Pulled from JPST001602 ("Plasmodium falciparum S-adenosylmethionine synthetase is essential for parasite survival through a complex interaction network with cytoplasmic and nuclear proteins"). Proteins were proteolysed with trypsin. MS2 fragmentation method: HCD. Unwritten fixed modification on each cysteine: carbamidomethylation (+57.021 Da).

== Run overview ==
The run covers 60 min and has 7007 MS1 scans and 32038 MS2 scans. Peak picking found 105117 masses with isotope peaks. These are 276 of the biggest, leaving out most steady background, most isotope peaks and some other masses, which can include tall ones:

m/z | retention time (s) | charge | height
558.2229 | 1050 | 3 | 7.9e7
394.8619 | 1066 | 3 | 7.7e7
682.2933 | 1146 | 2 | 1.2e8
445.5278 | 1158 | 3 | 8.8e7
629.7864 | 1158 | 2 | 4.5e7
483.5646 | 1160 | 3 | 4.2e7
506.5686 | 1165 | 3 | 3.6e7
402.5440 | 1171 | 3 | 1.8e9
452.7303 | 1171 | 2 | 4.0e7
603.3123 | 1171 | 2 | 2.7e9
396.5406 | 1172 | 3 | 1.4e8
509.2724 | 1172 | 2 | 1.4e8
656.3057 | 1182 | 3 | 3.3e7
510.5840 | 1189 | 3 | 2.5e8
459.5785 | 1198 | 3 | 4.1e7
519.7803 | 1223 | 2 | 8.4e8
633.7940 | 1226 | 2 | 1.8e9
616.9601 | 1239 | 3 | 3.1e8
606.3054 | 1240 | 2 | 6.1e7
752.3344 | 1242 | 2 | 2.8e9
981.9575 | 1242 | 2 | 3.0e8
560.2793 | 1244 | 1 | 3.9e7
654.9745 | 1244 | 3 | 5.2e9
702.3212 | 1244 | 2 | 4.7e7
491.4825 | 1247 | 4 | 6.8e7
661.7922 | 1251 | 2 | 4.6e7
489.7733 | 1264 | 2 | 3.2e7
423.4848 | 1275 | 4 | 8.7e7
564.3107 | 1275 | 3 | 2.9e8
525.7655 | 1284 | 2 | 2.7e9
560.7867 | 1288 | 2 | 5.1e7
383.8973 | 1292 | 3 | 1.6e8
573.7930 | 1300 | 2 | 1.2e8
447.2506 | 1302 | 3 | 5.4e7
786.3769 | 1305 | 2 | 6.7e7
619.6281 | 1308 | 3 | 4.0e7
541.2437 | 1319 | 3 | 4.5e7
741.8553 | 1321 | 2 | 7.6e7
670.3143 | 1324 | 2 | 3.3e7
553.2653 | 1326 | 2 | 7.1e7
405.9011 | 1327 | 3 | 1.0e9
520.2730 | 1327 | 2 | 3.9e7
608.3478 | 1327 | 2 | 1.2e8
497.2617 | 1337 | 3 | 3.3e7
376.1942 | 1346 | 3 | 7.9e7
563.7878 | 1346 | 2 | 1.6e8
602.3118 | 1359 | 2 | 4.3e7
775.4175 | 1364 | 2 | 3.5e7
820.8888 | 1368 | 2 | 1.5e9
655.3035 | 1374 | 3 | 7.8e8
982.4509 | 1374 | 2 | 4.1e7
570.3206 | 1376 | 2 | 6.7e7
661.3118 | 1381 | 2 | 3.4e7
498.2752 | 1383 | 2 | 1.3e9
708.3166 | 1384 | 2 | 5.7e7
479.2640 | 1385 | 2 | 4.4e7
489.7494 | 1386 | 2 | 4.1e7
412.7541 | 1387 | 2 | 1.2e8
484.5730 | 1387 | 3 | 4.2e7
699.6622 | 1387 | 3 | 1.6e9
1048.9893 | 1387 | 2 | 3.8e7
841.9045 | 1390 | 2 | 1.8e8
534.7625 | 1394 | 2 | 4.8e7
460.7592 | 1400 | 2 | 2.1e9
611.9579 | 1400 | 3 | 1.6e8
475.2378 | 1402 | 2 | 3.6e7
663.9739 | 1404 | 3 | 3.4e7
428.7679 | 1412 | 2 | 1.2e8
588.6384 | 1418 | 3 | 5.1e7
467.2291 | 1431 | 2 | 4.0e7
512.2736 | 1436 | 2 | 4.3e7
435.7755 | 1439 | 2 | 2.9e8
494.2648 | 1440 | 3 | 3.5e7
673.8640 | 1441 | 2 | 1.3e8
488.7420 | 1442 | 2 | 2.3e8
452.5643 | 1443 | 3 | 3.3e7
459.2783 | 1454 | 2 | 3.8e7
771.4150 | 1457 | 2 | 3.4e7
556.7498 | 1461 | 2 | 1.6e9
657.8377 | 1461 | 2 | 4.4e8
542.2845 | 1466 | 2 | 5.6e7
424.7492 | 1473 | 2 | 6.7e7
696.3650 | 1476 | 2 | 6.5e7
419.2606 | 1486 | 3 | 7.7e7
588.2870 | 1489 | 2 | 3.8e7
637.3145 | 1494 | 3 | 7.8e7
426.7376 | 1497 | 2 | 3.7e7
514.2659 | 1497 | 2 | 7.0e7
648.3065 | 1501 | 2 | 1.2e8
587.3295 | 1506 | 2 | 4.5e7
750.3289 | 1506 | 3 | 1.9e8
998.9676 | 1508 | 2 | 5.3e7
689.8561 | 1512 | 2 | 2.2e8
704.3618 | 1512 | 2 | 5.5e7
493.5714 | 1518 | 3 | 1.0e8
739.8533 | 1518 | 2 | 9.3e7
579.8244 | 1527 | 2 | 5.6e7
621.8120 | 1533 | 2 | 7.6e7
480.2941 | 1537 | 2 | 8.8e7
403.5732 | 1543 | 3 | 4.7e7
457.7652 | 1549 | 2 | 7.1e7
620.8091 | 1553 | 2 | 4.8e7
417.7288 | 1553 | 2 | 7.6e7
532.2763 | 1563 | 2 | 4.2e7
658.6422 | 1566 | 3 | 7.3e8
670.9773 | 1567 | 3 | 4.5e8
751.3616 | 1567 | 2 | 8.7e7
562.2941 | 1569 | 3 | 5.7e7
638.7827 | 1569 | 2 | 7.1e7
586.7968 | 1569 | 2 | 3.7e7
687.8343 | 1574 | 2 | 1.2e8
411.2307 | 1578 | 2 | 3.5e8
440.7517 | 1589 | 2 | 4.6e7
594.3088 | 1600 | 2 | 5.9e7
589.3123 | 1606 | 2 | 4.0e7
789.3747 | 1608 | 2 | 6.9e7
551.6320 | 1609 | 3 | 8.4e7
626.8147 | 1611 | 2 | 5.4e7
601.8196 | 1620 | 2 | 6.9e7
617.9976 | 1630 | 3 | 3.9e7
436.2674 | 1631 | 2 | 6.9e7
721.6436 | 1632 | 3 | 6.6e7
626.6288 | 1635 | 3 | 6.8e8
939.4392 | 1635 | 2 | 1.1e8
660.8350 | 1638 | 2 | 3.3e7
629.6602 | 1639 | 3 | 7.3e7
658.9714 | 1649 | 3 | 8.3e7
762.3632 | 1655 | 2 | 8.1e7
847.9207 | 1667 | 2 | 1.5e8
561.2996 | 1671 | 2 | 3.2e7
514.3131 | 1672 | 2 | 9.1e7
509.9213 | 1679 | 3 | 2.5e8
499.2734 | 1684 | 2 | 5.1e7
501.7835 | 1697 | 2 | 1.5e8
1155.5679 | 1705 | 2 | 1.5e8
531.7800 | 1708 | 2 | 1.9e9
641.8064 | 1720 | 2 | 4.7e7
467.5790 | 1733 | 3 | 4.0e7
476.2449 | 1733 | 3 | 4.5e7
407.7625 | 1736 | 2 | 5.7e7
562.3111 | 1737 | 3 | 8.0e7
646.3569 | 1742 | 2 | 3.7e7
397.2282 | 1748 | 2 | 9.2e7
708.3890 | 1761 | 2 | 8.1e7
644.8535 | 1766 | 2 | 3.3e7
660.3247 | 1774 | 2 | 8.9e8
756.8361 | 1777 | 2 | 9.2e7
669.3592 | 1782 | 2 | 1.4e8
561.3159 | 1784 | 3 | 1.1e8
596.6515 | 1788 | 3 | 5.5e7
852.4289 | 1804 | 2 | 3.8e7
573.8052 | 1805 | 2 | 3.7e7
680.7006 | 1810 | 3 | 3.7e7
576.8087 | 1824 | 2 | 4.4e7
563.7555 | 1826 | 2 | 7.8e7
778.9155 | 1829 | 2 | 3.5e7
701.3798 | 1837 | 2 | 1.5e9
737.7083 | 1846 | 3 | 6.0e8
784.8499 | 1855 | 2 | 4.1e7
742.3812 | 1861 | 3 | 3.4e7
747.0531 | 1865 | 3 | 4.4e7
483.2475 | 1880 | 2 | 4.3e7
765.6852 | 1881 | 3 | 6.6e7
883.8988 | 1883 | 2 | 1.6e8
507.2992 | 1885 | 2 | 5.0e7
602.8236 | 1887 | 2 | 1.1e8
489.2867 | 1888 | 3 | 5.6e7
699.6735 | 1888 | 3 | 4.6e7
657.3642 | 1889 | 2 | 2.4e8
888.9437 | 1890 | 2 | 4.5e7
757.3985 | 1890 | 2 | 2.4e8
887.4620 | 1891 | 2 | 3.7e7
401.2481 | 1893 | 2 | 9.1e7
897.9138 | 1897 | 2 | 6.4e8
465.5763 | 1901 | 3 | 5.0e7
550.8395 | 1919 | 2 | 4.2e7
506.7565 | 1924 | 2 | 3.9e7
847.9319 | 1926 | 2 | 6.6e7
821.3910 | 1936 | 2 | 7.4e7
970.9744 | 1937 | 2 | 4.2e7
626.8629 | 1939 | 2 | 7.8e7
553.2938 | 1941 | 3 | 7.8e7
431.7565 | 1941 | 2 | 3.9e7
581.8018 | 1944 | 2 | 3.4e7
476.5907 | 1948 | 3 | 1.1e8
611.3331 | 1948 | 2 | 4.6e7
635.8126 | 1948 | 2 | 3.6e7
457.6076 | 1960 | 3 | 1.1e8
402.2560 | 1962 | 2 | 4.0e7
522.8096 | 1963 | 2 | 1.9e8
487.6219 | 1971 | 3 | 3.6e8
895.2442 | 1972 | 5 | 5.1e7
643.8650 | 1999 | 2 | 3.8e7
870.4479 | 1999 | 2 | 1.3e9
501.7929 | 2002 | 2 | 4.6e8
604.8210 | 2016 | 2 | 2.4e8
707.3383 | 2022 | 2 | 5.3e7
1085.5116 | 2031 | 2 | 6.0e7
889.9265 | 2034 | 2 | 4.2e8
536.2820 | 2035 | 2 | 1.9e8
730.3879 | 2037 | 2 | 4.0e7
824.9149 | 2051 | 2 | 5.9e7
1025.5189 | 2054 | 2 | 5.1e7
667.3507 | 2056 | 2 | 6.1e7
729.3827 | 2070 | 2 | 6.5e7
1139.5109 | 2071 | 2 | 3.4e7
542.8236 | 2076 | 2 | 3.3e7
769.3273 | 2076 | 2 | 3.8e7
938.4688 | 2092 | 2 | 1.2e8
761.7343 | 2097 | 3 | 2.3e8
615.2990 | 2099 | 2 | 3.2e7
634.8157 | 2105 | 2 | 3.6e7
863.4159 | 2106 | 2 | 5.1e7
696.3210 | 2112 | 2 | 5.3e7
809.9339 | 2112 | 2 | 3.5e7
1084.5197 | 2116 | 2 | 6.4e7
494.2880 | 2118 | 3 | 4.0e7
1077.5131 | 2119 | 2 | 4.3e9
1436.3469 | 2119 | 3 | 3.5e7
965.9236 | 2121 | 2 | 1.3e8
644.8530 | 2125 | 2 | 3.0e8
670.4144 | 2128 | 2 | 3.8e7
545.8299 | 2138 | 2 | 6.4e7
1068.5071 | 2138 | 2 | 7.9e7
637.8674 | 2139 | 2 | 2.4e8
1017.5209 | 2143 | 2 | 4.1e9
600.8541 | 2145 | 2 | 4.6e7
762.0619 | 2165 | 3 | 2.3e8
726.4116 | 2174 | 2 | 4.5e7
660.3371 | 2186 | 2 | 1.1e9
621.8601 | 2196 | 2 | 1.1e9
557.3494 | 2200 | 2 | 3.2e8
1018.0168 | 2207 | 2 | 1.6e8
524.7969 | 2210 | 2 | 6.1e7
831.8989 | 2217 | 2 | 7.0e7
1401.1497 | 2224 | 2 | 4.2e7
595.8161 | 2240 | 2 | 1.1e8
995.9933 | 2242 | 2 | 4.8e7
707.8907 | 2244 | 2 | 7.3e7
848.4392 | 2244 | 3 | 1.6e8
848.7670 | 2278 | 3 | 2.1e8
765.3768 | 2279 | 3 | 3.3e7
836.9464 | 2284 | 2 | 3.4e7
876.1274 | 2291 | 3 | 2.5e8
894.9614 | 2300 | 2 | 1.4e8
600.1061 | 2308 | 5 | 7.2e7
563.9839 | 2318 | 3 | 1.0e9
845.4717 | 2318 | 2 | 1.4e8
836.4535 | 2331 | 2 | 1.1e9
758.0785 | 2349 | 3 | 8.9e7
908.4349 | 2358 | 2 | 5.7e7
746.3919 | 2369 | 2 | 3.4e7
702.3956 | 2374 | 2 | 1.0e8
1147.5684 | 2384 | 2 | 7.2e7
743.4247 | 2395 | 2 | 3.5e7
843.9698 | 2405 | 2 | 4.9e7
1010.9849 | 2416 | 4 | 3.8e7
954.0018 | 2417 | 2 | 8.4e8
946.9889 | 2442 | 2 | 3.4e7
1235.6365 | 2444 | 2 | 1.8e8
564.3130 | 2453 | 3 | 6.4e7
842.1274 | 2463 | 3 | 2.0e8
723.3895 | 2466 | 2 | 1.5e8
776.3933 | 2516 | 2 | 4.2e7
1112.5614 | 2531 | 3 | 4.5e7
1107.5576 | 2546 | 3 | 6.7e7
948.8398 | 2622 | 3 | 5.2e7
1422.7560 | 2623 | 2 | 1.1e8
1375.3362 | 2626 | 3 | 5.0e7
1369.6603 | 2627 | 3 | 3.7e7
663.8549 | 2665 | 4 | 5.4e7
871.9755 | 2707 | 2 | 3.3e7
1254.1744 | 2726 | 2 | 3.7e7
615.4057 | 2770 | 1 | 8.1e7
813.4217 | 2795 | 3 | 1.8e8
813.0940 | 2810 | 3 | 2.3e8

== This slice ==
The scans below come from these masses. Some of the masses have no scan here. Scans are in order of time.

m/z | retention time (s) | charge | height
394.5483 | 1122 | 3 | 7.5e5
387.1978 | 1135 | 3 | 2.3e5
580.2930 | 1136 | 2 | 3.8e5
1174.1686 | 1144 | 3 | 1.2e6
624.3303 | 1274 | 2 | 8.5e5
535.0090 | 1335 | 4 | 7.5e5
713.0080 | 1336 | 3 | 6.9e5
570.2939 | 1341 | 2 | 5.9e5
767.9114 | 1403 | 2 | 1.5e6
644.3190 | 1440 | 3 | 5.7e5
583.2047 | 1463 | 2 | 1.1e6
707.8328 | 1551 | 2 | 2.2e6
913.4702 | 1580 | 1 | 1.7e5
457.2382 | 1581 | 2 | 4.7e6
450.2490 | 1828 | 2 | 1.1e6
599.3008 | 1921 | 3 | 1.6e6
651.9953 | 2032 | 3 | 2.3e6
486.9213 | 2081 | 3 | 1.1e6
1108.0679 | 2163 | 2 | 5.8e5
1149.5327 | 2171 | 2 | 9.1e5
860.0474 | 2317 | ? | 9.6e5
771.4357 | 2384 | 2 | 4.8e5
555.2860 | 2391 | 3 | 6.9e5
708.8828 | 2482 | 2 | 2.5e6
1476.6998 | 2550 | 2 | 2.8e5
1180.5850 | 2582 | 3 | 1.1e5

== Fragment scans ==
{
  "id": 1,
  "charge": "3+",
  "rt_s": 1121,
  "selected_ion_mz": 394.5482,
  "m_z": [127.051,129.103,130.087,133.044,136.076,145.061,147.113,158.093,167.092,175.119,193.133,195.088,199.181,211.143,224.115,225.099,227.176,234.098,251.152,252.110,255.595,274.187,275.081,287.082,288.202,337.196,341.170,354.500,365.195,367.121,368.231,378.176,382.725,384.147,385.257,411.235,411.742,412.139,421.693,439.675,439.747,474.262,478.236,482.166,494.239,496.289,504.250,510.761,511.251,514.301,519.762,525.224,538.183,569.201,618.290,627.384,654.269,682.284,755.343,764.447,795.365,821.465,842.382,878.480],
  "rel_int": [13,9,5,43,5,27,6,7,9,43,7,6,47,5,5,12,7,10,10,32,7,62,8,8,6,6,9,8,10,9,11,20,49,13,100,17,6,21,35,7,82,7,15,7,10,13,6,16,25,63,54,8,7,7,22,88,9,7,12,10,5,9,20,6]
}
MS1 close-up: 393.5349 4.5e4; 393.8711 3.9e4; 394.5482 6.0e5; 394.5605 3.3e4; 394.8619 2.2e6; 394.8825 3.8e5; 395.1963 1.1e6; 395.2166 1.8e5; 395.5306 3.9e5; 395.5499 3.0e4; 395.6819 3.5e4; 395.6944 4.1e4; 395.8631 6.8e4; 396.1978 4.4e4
Shortlist:
  LIISHNDDVR, firm
Labelled peaks:
158.093,y1-NH3+
175.119,y1+
199.181,a2+
227.176,b2+
274.187,y2+
378.176,y6++
421.693,y7++
478.236,y8++
482.166,int(HNDD)
504.250,y4+
618.290,y5+
755.343,y6+
842.382,y7+
Another precursor seems to contribute: GSCGGHLEPLR [z=3] - b2+ 145.061, y2+ 288.202, y3+ 385.257, y4+ 514.301, y5+ 627.384, y6+ 764.447, y7+ 821.465

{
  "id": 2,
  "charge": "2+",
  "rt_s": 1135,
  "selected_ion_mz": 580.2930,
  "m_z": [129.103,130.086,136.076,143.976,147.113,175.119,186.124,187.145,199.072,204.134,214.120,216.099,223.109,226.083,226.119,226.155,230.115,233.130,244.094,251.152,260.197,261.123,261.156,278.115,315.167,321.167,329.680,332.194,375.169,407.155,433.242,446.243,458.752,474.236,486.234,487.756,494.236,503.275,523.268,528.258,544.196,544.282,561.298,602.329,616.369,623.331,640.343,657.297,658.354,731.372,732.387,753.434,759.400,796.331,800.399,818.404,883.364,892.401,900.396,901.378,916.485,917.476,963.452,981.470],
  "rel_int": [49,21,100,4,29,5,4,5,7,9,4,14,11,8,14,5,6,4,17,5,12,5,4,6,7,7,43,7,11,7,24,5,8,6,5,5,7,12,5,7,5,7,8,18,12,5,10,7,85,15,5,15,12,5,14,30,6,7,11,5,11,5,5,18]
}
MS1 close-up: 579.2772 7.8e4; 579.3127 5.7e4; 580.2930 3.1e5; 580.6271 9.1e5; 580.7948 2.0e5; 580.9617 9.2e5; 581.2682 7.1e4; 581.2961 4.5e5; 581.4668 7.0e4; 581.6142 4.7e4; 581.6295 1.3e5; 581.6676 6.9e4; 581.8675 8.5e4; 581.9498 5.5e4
Shortlist:
  NEYHINEIK, firm
Labelled peaks:
129.103,y1-H2O+
130.086,y1-NH3+
136.076,immonium Y
147.113,y1+
216.099,a2+
226.083,b2-H2O+
244.094,b2+
260.197,y2+
407.155,b3+
458.752,y7++
494.236,int(HINE)
503.275,y4+
523.268,y8++
528.258,int(YHIN)
616.369,y5+
657.297,b5+
753.434,y6+
883.364,b7-NH3+
900.396,b7+
916.485,y7+
Another precursor seems to contribute: KPYNVESYTPQTQGK [z=3] - y2+ 204.134, b2+ 226.155, y3+ 332.194, y4+ 433.242, y5+ 561.298, b5+ 602.329, y6+ 658.354, b6+ 731.372, y7+ 759.400, b7+ 818.404, b8+ 981.470

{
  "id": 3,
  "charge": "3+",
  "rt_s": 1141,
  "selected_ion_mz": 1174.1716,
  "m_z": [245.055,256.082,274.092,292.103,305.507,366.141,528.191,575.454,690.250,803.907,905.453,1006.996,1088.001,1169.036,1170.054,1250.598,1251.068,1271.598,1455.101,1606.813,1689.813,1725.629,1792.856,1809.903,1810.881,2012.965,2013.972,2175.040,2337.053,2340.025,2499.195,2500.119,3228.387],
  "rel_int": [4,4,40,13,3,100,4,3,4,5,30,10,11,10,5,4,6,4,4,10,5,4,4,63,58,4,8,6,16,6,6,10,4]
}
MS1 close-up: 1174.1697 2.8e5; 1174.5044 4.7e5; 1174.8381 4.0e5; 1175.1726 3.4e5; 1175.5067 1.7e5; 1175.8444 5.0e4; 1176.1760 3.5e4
Shortlist: unassigned

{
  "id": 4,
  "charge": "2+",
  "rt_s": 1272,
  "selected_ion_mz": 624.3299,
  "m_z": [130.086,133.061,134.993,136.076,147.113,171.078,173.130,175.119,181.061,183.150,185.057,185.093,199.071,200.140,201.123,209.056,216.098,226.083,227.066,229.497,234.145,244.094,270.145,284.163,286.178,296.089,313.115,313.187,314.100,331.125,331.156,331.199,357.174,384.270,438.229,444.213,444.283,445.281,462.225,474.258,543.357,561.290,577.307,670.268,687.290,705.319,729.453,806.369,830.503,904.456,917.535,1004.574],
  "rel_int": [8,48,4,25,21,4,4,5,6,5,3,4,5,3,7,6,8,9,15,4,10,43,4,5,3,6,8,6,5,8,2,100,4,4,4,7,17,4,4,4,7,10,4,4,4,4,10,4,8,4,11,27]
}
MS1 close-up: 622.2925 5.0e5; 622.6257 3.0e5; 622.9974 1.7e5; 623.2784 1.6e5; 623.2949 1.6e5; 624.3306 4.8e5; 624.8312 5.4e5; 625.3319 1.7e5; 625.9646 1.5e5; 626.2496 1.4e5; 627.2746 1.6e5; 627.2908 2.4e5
Shortlist:
  DQSSTSVVIPSK, firm
Labelled peaks:
130.086,y1-NH3+
147.113,y1+
185.093,int(PS)
216.098,a2+
226.083,b2-H2O+
227.066,b2-NH3+
234.145,y2+
244.094,b2+
286.178,int(SVV)
313.115,b3-H2O+
313.187,y3-H2O+
314.100,b3-NH3+
331.125,b3+
331.199,y3+
444.283,y4+
543.357,y5+
729.453,y7+
830.503,y8+
917.535,y9+
1004.574,y10+

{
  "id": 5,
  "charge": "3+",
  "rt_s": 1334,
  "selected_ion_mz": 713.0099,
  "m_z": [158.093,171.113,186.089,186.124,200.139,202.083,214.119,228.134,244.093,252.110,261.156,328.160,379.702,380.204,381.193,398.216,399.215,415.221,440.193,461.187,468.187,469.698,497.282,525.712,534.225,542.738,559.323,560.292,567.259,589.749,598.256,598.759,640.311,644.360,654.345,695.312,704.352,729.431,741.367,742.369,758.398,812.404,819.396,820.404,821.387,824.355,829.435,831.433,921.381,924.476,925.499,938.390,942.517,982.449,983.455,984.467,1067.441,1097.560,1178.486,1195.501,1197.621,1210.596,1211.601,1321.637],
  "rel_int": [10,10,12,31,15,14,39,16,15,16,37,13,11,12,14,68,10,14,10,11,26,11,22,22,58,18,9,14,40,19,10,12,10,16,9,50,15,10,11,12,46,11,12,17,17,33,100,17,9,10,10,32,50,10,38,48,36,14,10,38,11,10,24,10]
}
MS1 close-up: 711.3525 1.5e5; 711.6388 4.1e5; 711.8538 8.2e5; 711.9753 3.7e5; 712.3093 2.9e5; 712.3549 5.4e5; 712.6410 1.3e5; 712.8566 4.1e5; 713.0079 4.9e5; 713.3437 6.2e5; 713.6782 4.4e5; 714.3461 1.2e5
Shortlist:
  NSEHVQENEQLANFVHNK, firm
Labelled peaks:
158.093,int(AN-CO)
186.089,int(AN)
200.139,int(VQ-CO)
202.083,b2+
228.134,int(VQ)
244.093,int(EN)
252.110,int(HN)
261.156,y2+
379.702,y6++
380.204,y3-H2O+
381.193,y3-NH3+
398.216,y3+
415.221,y7++
440.193,a4+
461.187,b8-NH3++
468.187,b4+
469.698,b8++
497.282,y4+
525.712,b9-NH3++
534.225,b9++
567.259,b5+
598.256,b10++
598.759,b10++ iso1
644.360,y5+
695.312,b6+
741.367,y6-NH3+
758.398,y6+
812.404,y7-NH3+
824.355,b7+
829.435,y7+
921.381,b8-NH3+
925.499,y8-NH3+
938.390,b8+
942.517,y8+
1067.441,b9+
1178.486,b10-NH3+
1195.501,b10+

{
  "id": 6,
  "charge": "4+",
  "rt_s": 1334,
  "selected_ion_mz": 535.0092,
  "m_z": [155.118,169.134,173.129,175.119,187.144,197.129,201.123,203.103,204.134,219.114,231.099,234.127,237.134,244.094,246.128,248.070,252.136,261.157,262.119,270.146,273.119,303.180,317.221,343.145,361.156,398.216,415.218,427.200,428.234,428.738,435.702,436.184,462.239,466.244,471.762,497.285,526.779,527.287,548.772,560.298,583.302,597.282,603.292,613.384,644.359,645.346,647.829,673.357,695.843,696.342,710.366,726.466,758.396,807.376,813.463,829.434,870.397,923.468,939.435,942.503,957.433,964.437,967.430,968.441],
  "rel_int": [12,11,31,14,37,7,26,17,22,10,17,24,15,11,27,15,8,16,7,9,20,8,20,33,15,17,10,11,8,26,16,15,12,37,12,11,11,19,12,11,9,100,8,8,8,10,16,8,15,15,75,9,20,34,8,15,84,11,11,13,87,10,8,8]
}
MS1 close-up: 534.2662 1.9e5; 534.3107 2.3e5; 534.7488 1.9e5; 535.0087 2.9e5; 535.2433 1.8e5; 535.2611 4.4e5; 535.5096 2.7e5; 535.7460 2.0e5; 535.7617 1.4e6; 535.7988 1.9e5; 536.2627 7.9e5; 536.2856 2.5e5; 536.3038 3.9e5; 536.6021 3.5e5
The same neutral mass as scan 5, in a different charge state and at about the same time. Recurring here: that scan's y2+, y3+, y4+, y5+, y6+, y7+, y7++ and y8+.
Shortlist:
  NSEHVQENEQLANFVHNK, good
Labelled peaks:
261.157,y2+
398.216,y3+
415.218,y7++
471.762,y8++
497.285,y4+
527.287,y9-NH3++
644.359,y5+
758.396,y6+
829.434,y7+
870.397,b15++
942.503,y8+

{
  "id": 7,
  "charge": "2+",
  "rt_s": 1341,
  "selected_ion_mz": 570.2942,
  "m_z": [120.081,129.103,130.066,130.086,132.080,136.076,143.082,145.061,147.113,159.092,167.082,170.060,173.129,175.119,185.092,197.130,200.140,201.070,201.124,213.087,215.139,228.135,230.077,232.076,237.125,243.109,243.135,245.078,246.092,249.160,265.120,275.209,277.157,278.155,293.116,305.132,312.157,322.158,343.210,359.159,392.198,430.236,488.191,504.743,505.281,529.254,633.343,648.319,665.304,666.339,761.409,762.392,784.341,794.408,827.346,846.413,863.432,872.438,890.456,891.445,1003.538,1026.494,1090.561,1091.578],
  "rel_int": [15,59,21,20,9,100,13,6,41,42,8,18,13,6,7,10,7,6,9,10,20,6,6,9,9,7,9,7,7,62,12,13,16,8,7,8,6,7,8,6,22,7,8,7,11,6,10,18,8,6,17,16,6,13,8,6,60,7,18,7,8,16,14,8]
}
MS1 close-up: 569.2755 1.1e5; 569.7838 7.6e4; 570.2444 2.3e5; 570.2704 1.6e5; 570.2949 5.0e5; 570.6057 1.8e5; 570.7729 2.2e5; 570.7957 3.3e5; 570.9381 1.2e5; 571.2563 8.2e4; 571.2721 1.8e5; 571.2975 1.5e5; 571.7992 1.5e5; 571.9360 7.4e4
Shortlist:
  IYTEQINMK, firm
Labelled peaks:
129.103,y1-H2O+
130.086,y1-NH3+
136.076,immonium Y
147.113,y1+
200.140,int(IN-CO)
228.135,int(IN)
237.125,int(YT-CO)
249.160,a2+
265.120,int(YT)
277.157,b2+
278.155,y2+
359.159,int(TEQ)
392.198,y3+
504.743,y8-H2O++
505.281,y4+
633.343,y5+
762.392,y6+
846.413,y7-NH3+
863.432,y7+
1026.494,y8+
Another precursor seems to contribute: MNNQMSIELDEEKK [z=3] - b2+ 246.092, y2+ 275.209, b4+ 488.191, y5+ 648.319, y6+ 761.409, y8+ 1003.538, y9+ 1090.561

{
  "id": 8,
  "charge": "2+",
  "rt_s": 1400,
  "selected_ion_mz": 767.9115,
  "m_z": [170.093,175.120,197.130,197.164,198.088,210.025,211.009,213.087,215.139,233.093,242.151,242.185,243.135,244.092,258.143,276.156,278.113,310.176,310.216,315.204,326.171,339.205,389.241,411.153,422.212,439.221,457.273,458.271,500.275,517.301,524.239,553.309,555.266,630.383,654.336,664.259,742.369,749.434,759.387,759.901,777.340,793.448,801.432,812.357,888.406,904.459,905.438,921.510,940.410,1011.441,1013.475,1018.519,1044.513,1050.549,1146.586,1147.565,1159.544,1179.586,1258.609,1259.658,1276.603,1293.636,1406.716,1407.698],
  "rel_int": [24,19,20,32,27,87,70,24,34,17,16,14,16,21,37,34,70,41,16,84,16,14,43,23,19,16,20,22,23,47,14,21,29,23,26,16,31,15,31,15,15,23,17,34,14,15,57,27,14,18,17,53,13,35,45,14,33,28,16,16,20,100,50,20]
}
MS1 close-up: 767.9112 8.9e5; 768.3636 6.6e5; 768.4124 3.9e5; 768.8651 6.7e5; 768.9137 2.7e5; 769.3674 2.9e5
Shortlist:
  KINEEQYIQLEK, firm
Labelled peaks:
215.139,int(LE-CO)
242.151,int(IQ)
242.185,b2+
243.135,int(LE)
244.092,int(NE)
258.143,y2-H2O+
276.156,y2+
339.205,b3-NH3+
389.241,y3+
500.275,y4-NH3+
517.301,y4+
630.383,y5+
742.369,b6+
759.387,prec-NH3++
793.448,y6+
888.406,b7-NH3+
905.438,b7+
921.510,y7+
1018.519,b8+
1050.549,y8+
1146.586,b9+
1179.586,y9+
1259.658,b10+
1276.603,y10-NH3+
1293.636,y10+
1406.716,y11+
Another precursor seems to contribute: YNVDNECLNVPAK [z=2] - b2+ 278.113, y3+ 315.204, y7+ 801.432, y9+ 1044.513, y10+ 1159.544, y11+ 1258.609

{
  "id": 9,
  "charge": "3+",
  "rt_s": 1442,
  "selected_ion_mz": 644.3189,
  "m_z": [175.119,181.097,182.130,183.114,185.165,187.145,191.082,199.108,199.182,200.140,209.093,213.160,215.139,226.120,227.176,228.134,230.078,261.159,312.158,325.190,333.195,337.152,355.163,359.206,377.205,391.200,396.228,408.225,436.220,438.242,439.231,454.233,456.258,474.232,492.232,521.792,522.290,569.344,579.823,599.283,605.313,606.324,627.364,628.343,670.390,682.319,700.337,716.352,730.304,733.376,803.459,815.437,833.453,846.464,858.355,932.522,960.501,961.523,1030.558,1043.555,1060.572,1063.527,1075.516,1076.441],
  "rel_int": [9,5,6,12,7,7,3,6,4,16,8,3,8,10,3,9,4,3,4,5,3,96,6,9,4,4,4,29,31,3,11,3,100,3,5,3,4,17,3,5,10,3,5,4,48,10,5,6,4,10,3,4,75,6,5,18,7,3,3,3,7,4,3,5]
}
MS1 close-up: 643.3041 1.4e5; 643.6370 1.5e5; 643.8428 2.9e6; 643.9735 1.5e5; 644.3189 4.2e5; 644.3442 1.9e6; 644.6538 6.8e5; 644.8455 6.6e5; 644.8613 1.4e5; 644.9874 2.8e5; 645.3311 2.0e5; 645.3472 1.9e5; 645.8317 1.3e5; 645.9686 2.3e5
Shortlist:
  DNEKNEQLNIQLDTEK, good
Labelled peaks:
230.078,b2+
377.205,y3+
492.232,y4+
605.313,y5+
716.352,y6-NH3+
730.304,b6+
733.376,y6+
846.464,y7+
858.355,b7+
960.501,y8+
Another precursor seems to contribute: EPQVYTLPPSR [z=2] - y1+ 175.119, b3+ 355.163, y3+ 359.206, b4+ 454.233, y4+ 456.258, y5+ 569.344, y6+ 670.390, y7+ 833.453, y8+ 932.522

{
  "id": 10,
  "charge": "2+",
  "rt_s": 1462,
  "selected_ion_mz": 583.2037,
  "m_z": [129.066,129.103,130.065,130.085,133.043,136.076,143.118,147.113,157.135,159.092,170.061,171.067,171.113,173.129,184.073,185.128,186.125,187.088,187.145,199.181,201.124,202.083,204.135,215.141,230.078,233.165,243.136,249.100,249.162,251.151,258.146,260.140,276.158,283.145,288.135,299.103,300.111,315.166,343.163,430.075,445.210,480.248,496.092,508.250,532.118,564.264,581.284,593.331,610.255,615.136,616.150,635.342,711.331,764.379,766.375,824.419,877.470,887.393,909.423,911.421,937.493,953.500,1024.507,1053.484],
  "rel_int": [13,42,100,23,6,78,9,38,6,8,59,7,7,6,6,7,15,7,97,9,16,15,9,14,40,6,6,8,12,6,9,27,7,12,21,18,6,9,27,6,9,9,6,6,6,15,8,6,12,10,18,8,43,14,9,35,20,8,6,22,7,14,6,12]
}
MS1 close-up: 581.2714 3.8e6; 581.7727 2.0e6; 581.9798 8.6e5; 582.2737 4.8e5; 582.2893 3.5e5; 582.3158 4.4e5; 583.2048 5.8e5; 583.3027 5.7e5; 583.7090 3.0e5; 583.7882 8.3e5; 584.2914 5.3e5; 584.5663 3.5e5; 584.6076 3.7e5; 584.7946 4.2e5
Shortlist: no confident match

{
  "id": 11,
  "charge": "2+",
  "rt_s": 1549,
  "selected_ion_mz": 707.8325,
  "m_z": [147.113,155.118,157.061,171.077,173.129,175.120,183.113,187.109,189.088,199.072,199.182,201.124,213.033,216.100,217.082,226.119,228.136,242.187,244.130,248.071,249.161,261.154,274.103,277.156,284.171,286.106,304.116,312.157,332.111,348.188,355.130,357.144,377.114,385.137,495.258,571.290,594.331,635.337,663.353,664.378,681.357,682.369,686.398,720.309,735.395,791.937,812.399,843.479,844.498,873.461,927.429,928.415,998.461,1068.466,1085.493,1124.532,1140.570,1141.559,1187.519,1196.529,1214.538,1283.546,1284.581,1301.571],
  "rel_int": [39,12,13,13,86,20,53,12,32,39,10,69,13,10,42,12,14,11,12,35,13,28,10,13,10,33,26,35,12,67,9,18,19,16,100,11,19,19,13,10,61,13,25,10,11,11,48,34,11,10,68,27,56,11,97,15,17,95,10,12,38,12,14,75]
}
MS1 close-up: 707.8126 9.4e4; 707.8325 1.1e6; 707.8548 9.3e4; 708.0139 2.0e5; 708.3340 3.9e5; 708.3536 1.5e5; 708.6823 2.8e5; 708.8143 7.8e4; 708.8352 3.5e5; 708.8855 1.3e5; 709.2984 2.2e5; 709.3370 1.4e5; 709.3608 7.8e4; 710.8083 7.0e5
Shortlist:
  ISESADMSVFSNK, firm
Labelled peaks:
147.113,y1+
173.129,a2+
183.113,b2-H2O+
187.109,int(SV)
189.088,int(SE-CO)
199.072,int(SE-H2O)
201.124,b2+
217.082,int(SE)
244.130,y2-NH3+
261.154,y2+
274.103,int(SAD)
286.106,int(SES-H2O)
304.116,int(SES)
312.157,b3-H2O+
348.188,y3+
495.258,y4+
594.331,y5+
663.353,y6-H2O+
681.357,y6+
812.399,y7+
927.429,y8+
998.461,y9+
1068.466,y10-NH3+
1085.493,y10+
1196.529,y11-H2O+
1214.538,y11+
1301.571,y12+

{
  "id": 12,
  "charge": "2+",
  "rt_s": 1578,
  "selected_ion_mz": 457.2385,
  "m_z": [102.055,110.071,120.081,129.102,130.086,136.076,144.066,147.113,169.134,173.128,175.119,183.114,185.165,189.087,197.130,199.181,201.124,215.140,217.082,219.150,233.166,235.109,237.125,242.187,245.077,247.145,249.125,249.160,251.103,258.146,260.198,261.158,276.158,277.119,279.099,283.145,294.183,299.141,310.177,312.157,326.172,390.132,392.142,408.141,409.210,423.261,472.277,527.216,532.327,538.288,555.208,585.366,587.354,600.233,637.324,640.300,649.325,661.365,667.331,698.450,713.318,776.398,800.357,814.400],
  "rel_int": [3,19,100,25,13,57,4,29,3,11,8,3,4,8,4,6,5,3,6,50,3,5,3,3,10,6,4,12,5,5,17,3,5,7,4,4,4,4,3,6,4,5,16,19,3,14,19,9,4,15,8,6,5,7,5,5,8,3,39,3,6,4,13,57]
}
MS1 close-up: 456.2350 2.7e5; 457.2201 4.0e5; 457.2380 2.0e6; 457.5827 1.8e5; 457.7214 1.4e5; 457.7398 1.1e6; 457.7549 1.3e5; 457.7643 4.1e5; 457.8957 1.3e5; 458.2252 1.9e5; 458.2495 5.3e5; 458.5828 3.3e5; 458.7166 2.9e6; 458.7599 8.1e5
Shortlist:
  VFEDYLK, firm
Labelled peaks:
102.055,immonium E
120.081,immonium F
129.102,y1-H2O+
130.086,y1-NH3+
136.076,immonium Y
147.113,y1+
217.082,int(ED-CO)
219.150,a2+
242.187,y2-H2O+
245.077,int(ED)
247.145,b2+
249.125,int(FE-CO)
251.103,int(DY-CO)
260.198,y2+
277.119,int(FE)
279.099,int(DY)
390.132,int(EDY-H2O)
408.141,int(EDY)
423.261,y3+
538.288,y4+
555.208,int(FEDY)
649.325,y5-H2O+
667.331,y5+
814.400,y6+

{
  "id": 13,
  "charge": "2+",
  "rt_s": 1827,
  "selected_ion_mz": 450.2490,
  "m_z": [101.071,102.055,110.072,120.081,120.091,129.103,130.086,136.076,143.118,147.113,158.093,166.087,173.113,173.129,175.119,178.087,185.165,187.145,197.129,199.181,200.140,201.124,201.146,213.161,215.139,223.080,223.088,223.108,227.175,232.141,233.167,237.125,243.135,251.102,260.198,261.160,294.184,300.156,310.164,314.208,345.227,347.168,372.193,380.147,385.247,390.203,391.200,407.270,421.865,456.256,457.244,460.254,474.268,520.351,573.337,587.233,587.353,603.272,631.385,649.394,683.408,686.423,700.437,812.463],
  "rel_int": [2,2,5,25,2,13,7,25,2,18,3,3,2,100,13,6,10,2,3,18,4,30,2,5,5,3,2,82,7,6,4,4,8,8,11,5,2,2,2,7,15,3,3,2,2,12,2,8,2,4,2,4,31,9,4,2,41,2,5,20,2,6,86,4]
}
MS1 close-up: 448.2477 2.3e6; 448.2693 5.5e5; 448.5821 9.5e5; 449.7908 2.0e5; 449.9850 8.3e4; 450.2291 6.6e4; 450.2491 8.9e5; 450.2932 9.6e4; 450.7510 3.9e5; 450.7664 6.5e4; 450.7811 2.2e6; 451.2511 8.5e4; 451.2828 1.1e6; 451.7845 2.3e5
Shortlist:
  SYELFLK, firm
Labelled peaks:
102.055,immonium E
120.081,immonium F
129.103,y1-H2O+
130.086,y1-NH3+
136.076,immonium Y
147.113,y1+
223.108,a2+
251.102,b2+
260.198,y2+
372.193,int(ELF-H2O)
380.147,b3+
390.203,int(ELF)
407.270,y3+
520.351,y4+
631.385,y5-H2O+
649.394,y5+
812.463,y6+

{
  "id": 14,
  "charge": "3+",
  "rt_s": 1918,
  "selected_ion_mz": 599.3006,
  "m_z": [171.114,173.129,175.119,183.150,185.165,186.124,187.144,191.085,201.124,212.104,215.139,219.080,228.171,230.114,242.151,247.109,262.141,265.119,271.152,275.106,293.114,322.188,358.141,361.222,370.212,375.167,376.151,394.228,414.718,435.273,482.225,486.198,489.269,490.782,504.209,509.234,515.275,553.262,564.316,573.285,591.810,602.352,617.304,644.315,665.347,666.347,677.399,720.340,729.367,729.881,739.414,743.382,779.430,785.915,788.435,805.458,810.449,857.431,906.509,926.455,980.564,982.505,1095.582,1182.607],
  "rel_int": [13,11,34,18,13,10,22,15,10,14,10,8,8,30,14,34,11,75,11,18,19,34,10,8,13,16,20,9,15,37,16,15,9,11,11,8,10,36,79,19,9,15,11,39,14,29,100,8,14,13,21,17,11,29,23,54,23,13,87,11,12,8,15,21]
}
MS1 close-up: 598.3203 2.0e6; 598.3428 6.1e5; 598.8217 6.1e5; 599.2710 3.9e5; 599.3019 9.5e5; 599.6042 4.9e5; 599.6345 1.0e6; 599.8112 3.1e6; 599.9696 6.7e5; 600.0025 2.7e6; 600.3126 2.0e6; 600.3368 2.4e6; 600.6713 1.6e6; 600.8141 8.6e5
Shortlist:
  RNPFEVNCLIAGYDK, good
Labelled peaks:
262.141,y2+
271.152,b2+
482.225,y4+
509.234,b8++
515.275,b4+
553.262,y5+
644.315,b5+
666.347,y6+
743.382,b6+
779.430,y7+
857.431,b7+
Another precursor seems to contribute: EYTQLEIFR [z=2] - y1+ 175.119, b2+ 293.114, y2+ 322.188, y3+ 435.273, y4+ 564.316, y5+ 677.399, y6+ 805.458, y7+ 906.509

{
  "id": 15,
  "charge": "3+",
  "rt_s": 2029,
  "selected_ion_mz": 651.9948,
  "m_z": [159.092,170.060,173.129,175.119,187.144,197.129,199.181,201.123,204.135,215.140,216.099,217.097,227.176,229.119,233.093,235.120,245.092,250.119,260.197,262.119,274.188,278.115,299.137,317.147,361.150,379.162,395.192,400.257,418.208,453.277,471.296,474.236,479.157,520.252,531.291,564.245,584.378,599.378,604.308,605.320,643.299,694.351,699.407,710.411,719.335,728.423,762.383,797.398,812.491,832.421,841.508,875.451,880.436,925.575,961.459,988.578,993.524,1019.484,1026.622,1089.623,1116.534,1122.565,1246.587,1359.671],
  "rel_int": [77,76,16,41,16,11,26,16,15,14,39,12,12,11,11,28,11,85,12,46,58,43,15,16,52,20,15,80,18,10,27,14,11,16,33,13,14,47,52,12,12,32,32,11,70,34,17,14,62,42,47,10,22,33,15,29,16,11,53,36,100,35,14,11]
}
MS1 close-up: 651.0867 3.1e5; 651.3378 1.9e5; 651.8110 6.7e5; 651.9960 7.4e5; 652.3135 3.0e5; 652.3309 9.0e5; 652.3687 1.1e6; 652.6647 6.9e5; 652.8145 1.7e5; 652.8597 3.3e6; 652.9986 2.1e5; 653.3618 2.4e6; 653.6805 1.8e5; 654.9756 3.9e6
Shortlist:
  FNVPHIGDIEIDSQDVR, firm
Labelled peaks:
175.119,y1+
245.092,b2-NH3+
262.119,b2+
274.188,y2+
520.252,int(PHIGD)
604.308,y5+
719.335,y6+
797.398,y14++
832.421,y7+
880.436,b8+
961.459,y8+
993.524,b9+
1122.565,b10+
1246.587,y11+
1359.671,y12+
Another precursor seems to contribute: TNTFIEPLEIK [z=2] - b2+ 216.099, y2+ 260.197, b3+ 317.147, y5+ 599.378, y6+ 728.423, y7+ 841.508, y8+ 988.578, y9+ 1089.623

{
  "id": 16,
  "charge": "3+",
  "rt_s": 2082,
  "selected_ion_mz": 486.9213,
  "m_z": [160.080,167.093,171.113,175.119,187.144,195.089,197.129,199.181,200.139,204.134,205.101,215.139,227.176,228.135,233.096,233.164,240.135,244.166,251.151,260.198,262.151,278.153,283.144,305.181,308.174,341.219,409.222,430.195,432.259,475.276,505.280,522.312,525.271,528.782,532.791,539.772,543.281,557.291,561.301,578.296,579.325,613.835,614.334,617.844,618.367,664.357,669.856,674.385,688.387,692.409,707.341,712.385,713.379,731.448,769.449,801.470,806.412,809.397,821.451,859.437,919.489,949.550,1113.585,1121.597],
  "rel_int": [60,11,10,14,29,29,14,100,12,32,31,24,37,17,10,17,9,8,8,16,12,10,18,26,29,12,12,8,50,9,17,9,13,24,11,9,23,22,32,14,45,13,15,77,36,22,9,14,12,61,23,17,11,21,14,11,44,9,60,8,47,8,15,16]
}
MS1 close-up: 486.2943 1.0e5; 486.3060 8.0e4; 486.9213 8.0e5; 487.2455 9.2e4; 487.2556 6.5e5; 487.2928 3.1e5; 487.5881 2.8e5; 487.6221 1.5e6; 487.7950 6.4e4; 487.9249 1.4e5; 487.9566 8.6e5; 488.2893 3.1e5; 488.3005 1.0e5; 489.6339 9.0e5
Shortlist:
  MTIGHLVECLTGK, firm
Labelled peaks:
204.134,y2+
205.101,a2+
233.096,b2+
305.181,y3+
308.174,int(IGH)
409.222,int(TIGH)
528.782,y9++
557.291,y10++
578.296,y5+
613.835,y11++
614.334,y11++ iso1
664.357,y12++
707.341,y6+
806.412,y7+
919.489,y8+
1113.585,y10+
Another precursor seems to contribute: LIIGDKEIFGISR [z=3] - y1+ 175.119, b2+ 227.176, y2+ 262.151, y4+ 432.259, y5+ 579.325, y6+ 692.409, b7+ 769.449, y7+ 821.451, y8+ 949.550, y10+ 1121.597

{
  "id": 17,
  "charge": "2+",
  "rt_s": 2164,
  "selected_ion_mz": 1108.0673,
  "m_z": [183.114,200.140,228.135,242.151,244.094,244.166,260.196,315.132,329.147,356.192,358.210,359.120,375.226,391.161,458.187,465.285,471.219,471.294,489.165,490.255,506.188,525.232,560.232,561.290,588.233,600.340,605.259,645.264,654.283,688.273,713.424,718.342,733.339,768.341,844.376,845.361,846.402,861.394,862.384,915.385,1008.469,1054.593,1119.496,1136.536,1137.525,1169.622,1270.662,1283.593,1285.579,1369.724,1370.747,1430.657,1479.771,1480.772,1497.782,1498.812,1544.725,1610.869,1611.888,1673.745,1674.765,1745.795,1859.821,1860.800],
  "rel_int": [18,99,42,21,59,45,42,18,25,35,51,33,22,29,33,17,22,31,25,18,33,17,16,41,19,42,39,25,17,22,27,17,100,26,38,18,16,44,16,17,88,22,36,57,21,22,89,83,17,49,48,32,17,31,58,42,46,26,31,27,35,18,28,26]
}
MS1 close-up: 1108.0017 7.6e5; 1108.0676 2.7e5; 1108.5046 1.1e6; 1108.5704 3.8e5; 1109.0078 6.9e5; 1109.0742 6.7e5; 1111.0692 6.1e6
Shortlist:
  VDNEFIQVTDNNIIEINPK, firm
Labelled peaks:
244.166,y2+
329.147,b3+
358.210,y3+
359.120,int(DNE)
391.161,int(NEF)
458.187,b4+
471.294,y4+
506.188,int(DNEF)
588.233,b5-NH3+
600.340,y5+
605.259,b5+
713.424,y6+
718.342,b6+
846.402,b7+
1054.593,y9+
1169.622,y10+
1270.662,y11+
1369.724,y12+
1479.771,y13-H2O+
1480.772,y13-NH3+
1497.782,y13+
1610.869,y14+
Another precursor seems to contribute: NLQDAENFFQFQGDADDLK [z=2] - b2+ 228.135, y2+ 260.196, b3+ 356.192, y3+ 375.226, b4+ 471.219, y4+ 490.255, y5+ 561.290, y7+ 733.339, y8+ 861.394, y9+ 1008.469, y11+ 1283.593, y12+ 1430.657, y14+ 1673.745, y16+ 1859.821

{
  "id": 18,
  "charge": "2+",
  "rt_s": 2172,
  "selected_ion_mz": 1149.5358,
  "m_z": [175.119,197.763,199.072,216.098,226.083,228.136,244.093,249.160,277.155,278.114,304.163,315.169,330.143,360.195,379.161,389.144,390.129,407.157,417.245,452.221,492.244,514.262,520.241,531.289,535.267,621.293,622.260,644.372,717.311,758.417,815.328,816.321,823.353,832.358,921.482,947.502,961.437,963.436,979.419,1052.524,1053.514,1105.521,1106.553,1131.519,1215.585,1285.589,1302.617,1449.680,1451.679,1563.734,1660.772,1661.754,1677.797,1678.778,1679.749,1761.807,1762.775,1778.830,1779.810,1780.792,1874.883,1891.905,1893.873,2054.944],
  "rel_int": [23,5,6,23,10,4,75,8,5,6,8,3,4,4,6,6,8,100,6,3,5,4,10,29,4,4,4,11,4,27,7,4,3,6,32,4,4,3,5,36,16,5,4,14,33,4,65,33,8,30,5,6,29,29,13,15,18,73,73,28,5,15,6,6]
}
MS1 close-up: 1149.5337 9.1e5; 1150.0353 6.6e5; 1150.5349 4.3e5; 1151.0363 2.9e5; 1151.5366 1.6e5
Shortlist:
  NEYITNNFSYMYNINLER, firm
Labelled peaks:
175.119,y1+
216.098,a2+
226.083,b2-H2O+
228.136,int(NI)
244.093,b2+
249.160,int(YI-CO)
277.155,int(YI)
278.114,int(YN)
304.163,y2+
330.143,int(TNN)
379.161,a3+
389.144,b3-H2O+
390.129,b3-NH3+
407.157,b3+
417.245,y3+
492.244,a4+
514.262,y4-NH3+
520.241,b4+
531.289,y4+
621.293,b5+
644.372,y5+
758.417,y6+
832.358,b7-NH3+
921.482,y7+
979.419,b8-NH3+
1052.524,y8+
1215.585,y9+
1285.589,y10-NH3+
1302.617,y10+
1449.680,y11+
1563.734,y12+
1761.807,y14-NH3+
1778.830,y14+
1874.883,y15-NH3+
1891.905,y15+

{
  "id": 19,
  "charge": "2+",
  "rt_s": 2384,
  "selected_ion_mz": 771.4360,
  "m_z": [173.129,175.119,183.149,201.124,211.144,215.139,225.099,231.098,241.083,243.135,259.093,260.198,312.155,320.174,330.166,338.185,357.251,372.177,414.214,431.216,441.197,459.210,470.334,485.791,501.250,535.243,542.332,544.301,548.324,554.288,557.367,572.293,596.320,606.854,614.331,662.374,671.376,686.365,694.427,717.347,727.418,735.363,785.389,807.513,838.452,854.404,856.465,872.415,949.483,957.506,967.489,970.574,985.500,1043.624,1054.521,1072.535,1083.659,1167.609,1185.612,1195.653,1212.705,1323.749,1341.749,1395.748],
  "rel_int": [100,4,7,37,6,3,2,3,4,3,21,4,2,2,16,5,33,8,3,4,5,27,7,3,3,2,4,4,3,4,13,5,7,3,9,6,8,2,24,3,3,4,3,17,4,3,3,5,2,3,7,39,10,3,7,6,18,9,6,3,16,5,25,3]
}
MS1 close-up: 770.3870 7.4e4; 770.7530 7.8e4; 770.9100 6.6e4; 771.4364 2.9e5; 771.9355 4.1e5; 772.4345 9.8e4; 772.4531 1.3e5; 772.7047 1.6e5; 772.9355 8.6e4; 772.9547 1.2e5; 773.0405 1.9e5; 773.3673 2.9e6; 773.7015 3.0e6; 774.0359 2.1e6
Shortlist:
  SIEEIYLHSLPIK, firm
Labelled peaks:
173.129,a2+
183.149,int(LP-CO)
201.124,b2+
211.144,int(LP)
215.139,int(IE-CO)
225.099,int(HS)
231.098,int(EE-CO)
241.083,int(EE-H2O)
243.135,int(IE)
259.093,int(EE)
260.198,y2+
312.155,b3-H2O+
320.174,int(LHS-H2O)
330.166,b3+
338.185,int(LHS)
357.251,y3+
372.177,int(IEE)
414.214,int(YLH)
431.216,a4+
441.197,b4-H2O+
459.210,b4+
470.334,y4+
485.791,y8++
501.250,int(YLHS)
535.243,int(EEIY)
542.332,y9++
544.301,a5+
554.288,b5-H2O+
557.367,y5+
572.293,b5+
606.854,y10++
662.374,y11-H2O++
671.376,y11++
694.427,y6+
717.347,b6-H2O+
735.363,b6+
807.513,y7+
957.506,a8+
967.489,b8-H2O+
970.574,y8+
985.500,b8+
1054.521,b9-H2O+
1072.535,b9+
1083.659,y9+
1167.609,b10-H2O+
1185.612,b10+
1212.705,y10+
1341.749,y11+
1395.748,b12+

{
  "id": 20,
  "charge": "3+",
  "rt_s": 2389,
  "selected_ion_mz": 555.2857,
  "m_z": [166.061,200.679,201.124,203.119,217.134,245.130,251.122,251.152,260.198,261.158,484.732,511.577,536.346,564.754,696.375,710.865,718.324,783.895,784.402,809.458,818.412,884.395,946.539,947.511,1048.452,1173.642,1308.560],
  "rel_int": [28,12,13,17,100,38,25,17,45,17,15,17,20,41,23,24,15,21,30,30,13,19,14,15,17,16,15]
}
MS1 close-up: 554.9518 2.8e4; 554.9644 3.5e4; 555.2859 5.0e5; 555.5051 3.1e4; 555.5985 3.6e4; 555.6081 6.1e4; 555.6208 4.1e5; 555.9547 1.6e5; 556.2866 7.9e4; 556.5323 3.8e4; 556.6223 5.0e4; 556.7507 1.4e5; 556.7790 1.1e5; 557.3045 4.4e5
Shortlist:
  PFMDLNHLCYLLK, firm
Labelled peaks:
217.134,a2+
245.130,b2+
251.152,int(HL)
260.198,y2+
484.732,b8++
536.346,y4+
564.754,b9++
696.375,y5+
718.324,b6+
783.895,y12++
784.402,y12++ iso1
809.458,y6+
1173.642,y9+

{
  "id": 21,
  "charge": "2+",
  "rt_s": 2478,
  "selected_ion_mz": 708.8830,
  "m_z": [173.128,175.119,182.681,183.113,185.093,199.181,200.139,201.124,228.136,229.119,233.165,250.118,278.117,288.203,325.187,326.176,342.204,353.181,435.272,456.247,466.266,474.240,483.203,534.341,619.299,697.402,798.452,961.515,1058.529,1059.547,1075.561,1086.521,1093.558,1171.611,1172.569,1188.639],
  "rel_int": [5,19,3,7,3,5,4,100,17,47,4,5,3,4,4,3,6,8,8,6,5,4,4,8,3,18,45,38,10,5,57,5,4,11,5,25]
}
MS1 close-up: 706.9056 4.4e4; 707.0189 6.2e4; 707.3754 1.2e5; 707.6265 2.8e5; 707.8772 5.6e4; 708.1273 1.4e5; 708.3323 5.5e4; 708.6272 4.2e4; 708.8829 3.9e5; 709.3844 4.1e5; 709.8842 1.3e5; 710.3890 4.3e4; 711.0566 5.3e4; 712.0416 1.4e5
Shortlist:
  DILNYTYVFIR, firm
Labelled peaks:
175.119,y1+
200.139,int(LN-CO)
201.124,a2+
228.136,int(LN)
229.119,b2+
288.203,y2+
342.204,b3+
435.272,y3+
456.247,b4+
534.341,y4+
697.402,y5+
798.452,y6+
961.515,y7+
1058.529,y8-NH3+
1075.561,y8+
1171.611,y9-NH3+
1188.639,y9+

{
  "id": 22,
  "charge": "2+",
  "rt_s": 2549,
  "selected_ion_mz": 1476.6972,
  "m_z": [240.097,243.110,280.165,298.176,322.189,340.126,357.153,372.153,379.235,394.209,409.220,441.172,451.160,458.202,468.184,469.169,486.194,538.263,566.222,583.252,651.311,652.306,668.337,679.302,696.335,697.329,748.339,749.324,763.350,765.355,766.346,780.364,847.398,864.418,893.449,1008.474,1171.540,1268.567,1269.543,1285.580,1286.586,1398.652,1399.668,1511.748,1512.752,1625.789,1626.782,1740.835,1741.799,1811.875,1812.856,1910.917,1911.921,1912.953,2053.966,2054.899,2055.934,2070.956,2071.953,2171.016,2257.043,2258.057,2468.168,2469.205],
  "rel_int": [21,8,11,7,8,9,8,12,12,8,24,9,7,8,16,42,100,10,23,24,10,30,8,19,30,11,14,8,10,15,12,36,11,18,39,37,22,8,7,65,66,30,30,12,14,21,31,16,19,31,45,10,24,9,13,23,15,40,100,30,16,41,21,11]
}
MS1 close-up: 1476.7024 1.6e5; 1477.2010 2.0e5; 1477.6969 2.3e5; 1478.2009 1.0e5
Shortlist:
  (ac)-SQNNPLSVCVADNLINYDIQNESFR, firm
Labelled peaks:
240.097,b2-H2O+
243.110,int(QN)
280.165,int(PLS-H2O)
298.176,int(PLS)
322.189,y2+
357.153,int(QNN)
372.153,b3+
409.220,y3+
458.202,a4+
468.184,b4-H2O+
469.169,b4-NH3+
486.194,b4+
538.263,y4+
566.222,b5-NH3+
583.252,b5+
652.306,y5+
668.337,a6+
679.302,b6-NH3+
696.335,b6+
765.355,b7-H2O+
766.346,b7-NH3+
780.364,y6+
864.418,b8-H2O+
893.449,y7+
1008.474,y8+
1171.540,y9+
1268.567,y10-NH3+
1285.580,y10+
1286.586,y10+ iso1
1398.652,y11+
1511.748,y12+
1512.752,y12+ iso1
1625.789,y13+
1626.782,y13+ iso1
1740.835,y14+
1811.875,y15+
1910.917,y16+
2070.956,y17+
2257.043,y19+
2258.057,y19+ iso1

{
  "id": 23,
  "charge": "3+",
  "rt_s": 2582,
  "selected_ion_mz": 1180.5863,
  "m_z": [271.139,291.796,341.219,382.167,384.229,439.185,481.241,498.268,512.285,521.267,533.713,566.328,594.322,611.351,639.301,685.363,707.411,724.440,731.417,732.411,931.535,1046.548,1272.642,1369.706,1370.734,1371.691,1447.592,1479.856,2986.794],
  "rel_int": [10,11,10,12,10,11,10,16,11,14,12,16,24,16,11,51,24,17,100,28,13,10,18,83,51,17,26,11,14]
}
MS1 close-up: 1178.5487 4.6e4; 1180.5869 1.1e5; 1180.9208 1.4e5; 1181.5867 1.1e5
Shortlist:
  GNVQVIIPYLTQSYNDSYDPPEDSIPLCTLK, good
Labelled peaks:
271.139,b3+
341.219,int(QVI)
382.167,b4-NH3+
439.185,int(DPPE)
481.241,b5-NH3+
498.268,b5+
521.267,y4+
594.322,b6-NH3+
611.351,b6+
639.301,int(PPEDSI)
685.363,y12++
707.411,b7-NH3+
724.440,b7+
731.417,y6+
931.535,y8+
1046.548,y9+
1272.642,y11+
1369.706,y12+

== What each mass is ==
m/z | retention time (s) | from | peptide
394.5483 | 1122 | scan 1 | LIISHNDDVR
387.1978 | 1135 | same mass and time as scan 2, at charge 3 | NEYHINEIK
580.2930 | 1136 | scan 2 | NEYHINEIK
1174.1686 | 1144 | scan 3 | unknown
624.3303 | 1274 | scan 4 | DQSSTSVVIPSK
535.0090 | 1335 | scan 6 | NSEHVQENEQLANFVHNK
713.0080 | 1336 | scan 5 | NSEHVQENEQLANFVHNK
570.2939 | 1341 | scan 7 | IYTEQINMK
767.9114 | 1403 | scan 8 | KINEEQYIQLEK
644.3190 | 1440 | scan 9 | DNEKNEQLNIQLDTEK
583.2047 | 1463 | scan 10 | unknown
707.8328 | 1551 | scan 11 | ISESADMSVFSNK
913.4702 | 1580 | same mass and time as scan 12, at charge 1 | VFEDYLK
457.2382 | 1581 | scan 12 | VFEDYLK
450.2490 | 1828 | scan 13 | SYELFLK
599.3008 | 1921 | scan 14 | RNPFEVNCLIAGYDK
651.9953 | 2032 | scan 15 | FNVPHIGDIEIDSQDVR
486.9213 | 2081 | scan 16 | MTIGHLVECLTGK
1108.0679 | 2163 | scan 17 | VDNEFIQVTDNNIIEINPK
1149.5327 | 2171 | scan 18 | NEYITNNFSYMYNINLER
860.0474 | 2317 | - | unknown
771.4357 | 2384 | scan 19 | SIEEIYLHSLPIK
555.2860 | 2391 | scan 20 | PFMDLNHLCYLLK
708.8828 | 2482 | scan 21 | DILNYTYVFIR
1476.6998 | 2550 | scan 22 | (ac)-SQNNPLSVCVADNLINYDIQNESFR
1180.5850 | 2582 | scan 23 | GNVQVIIPYLTQSYNDSYDPPEDSIPLCTLK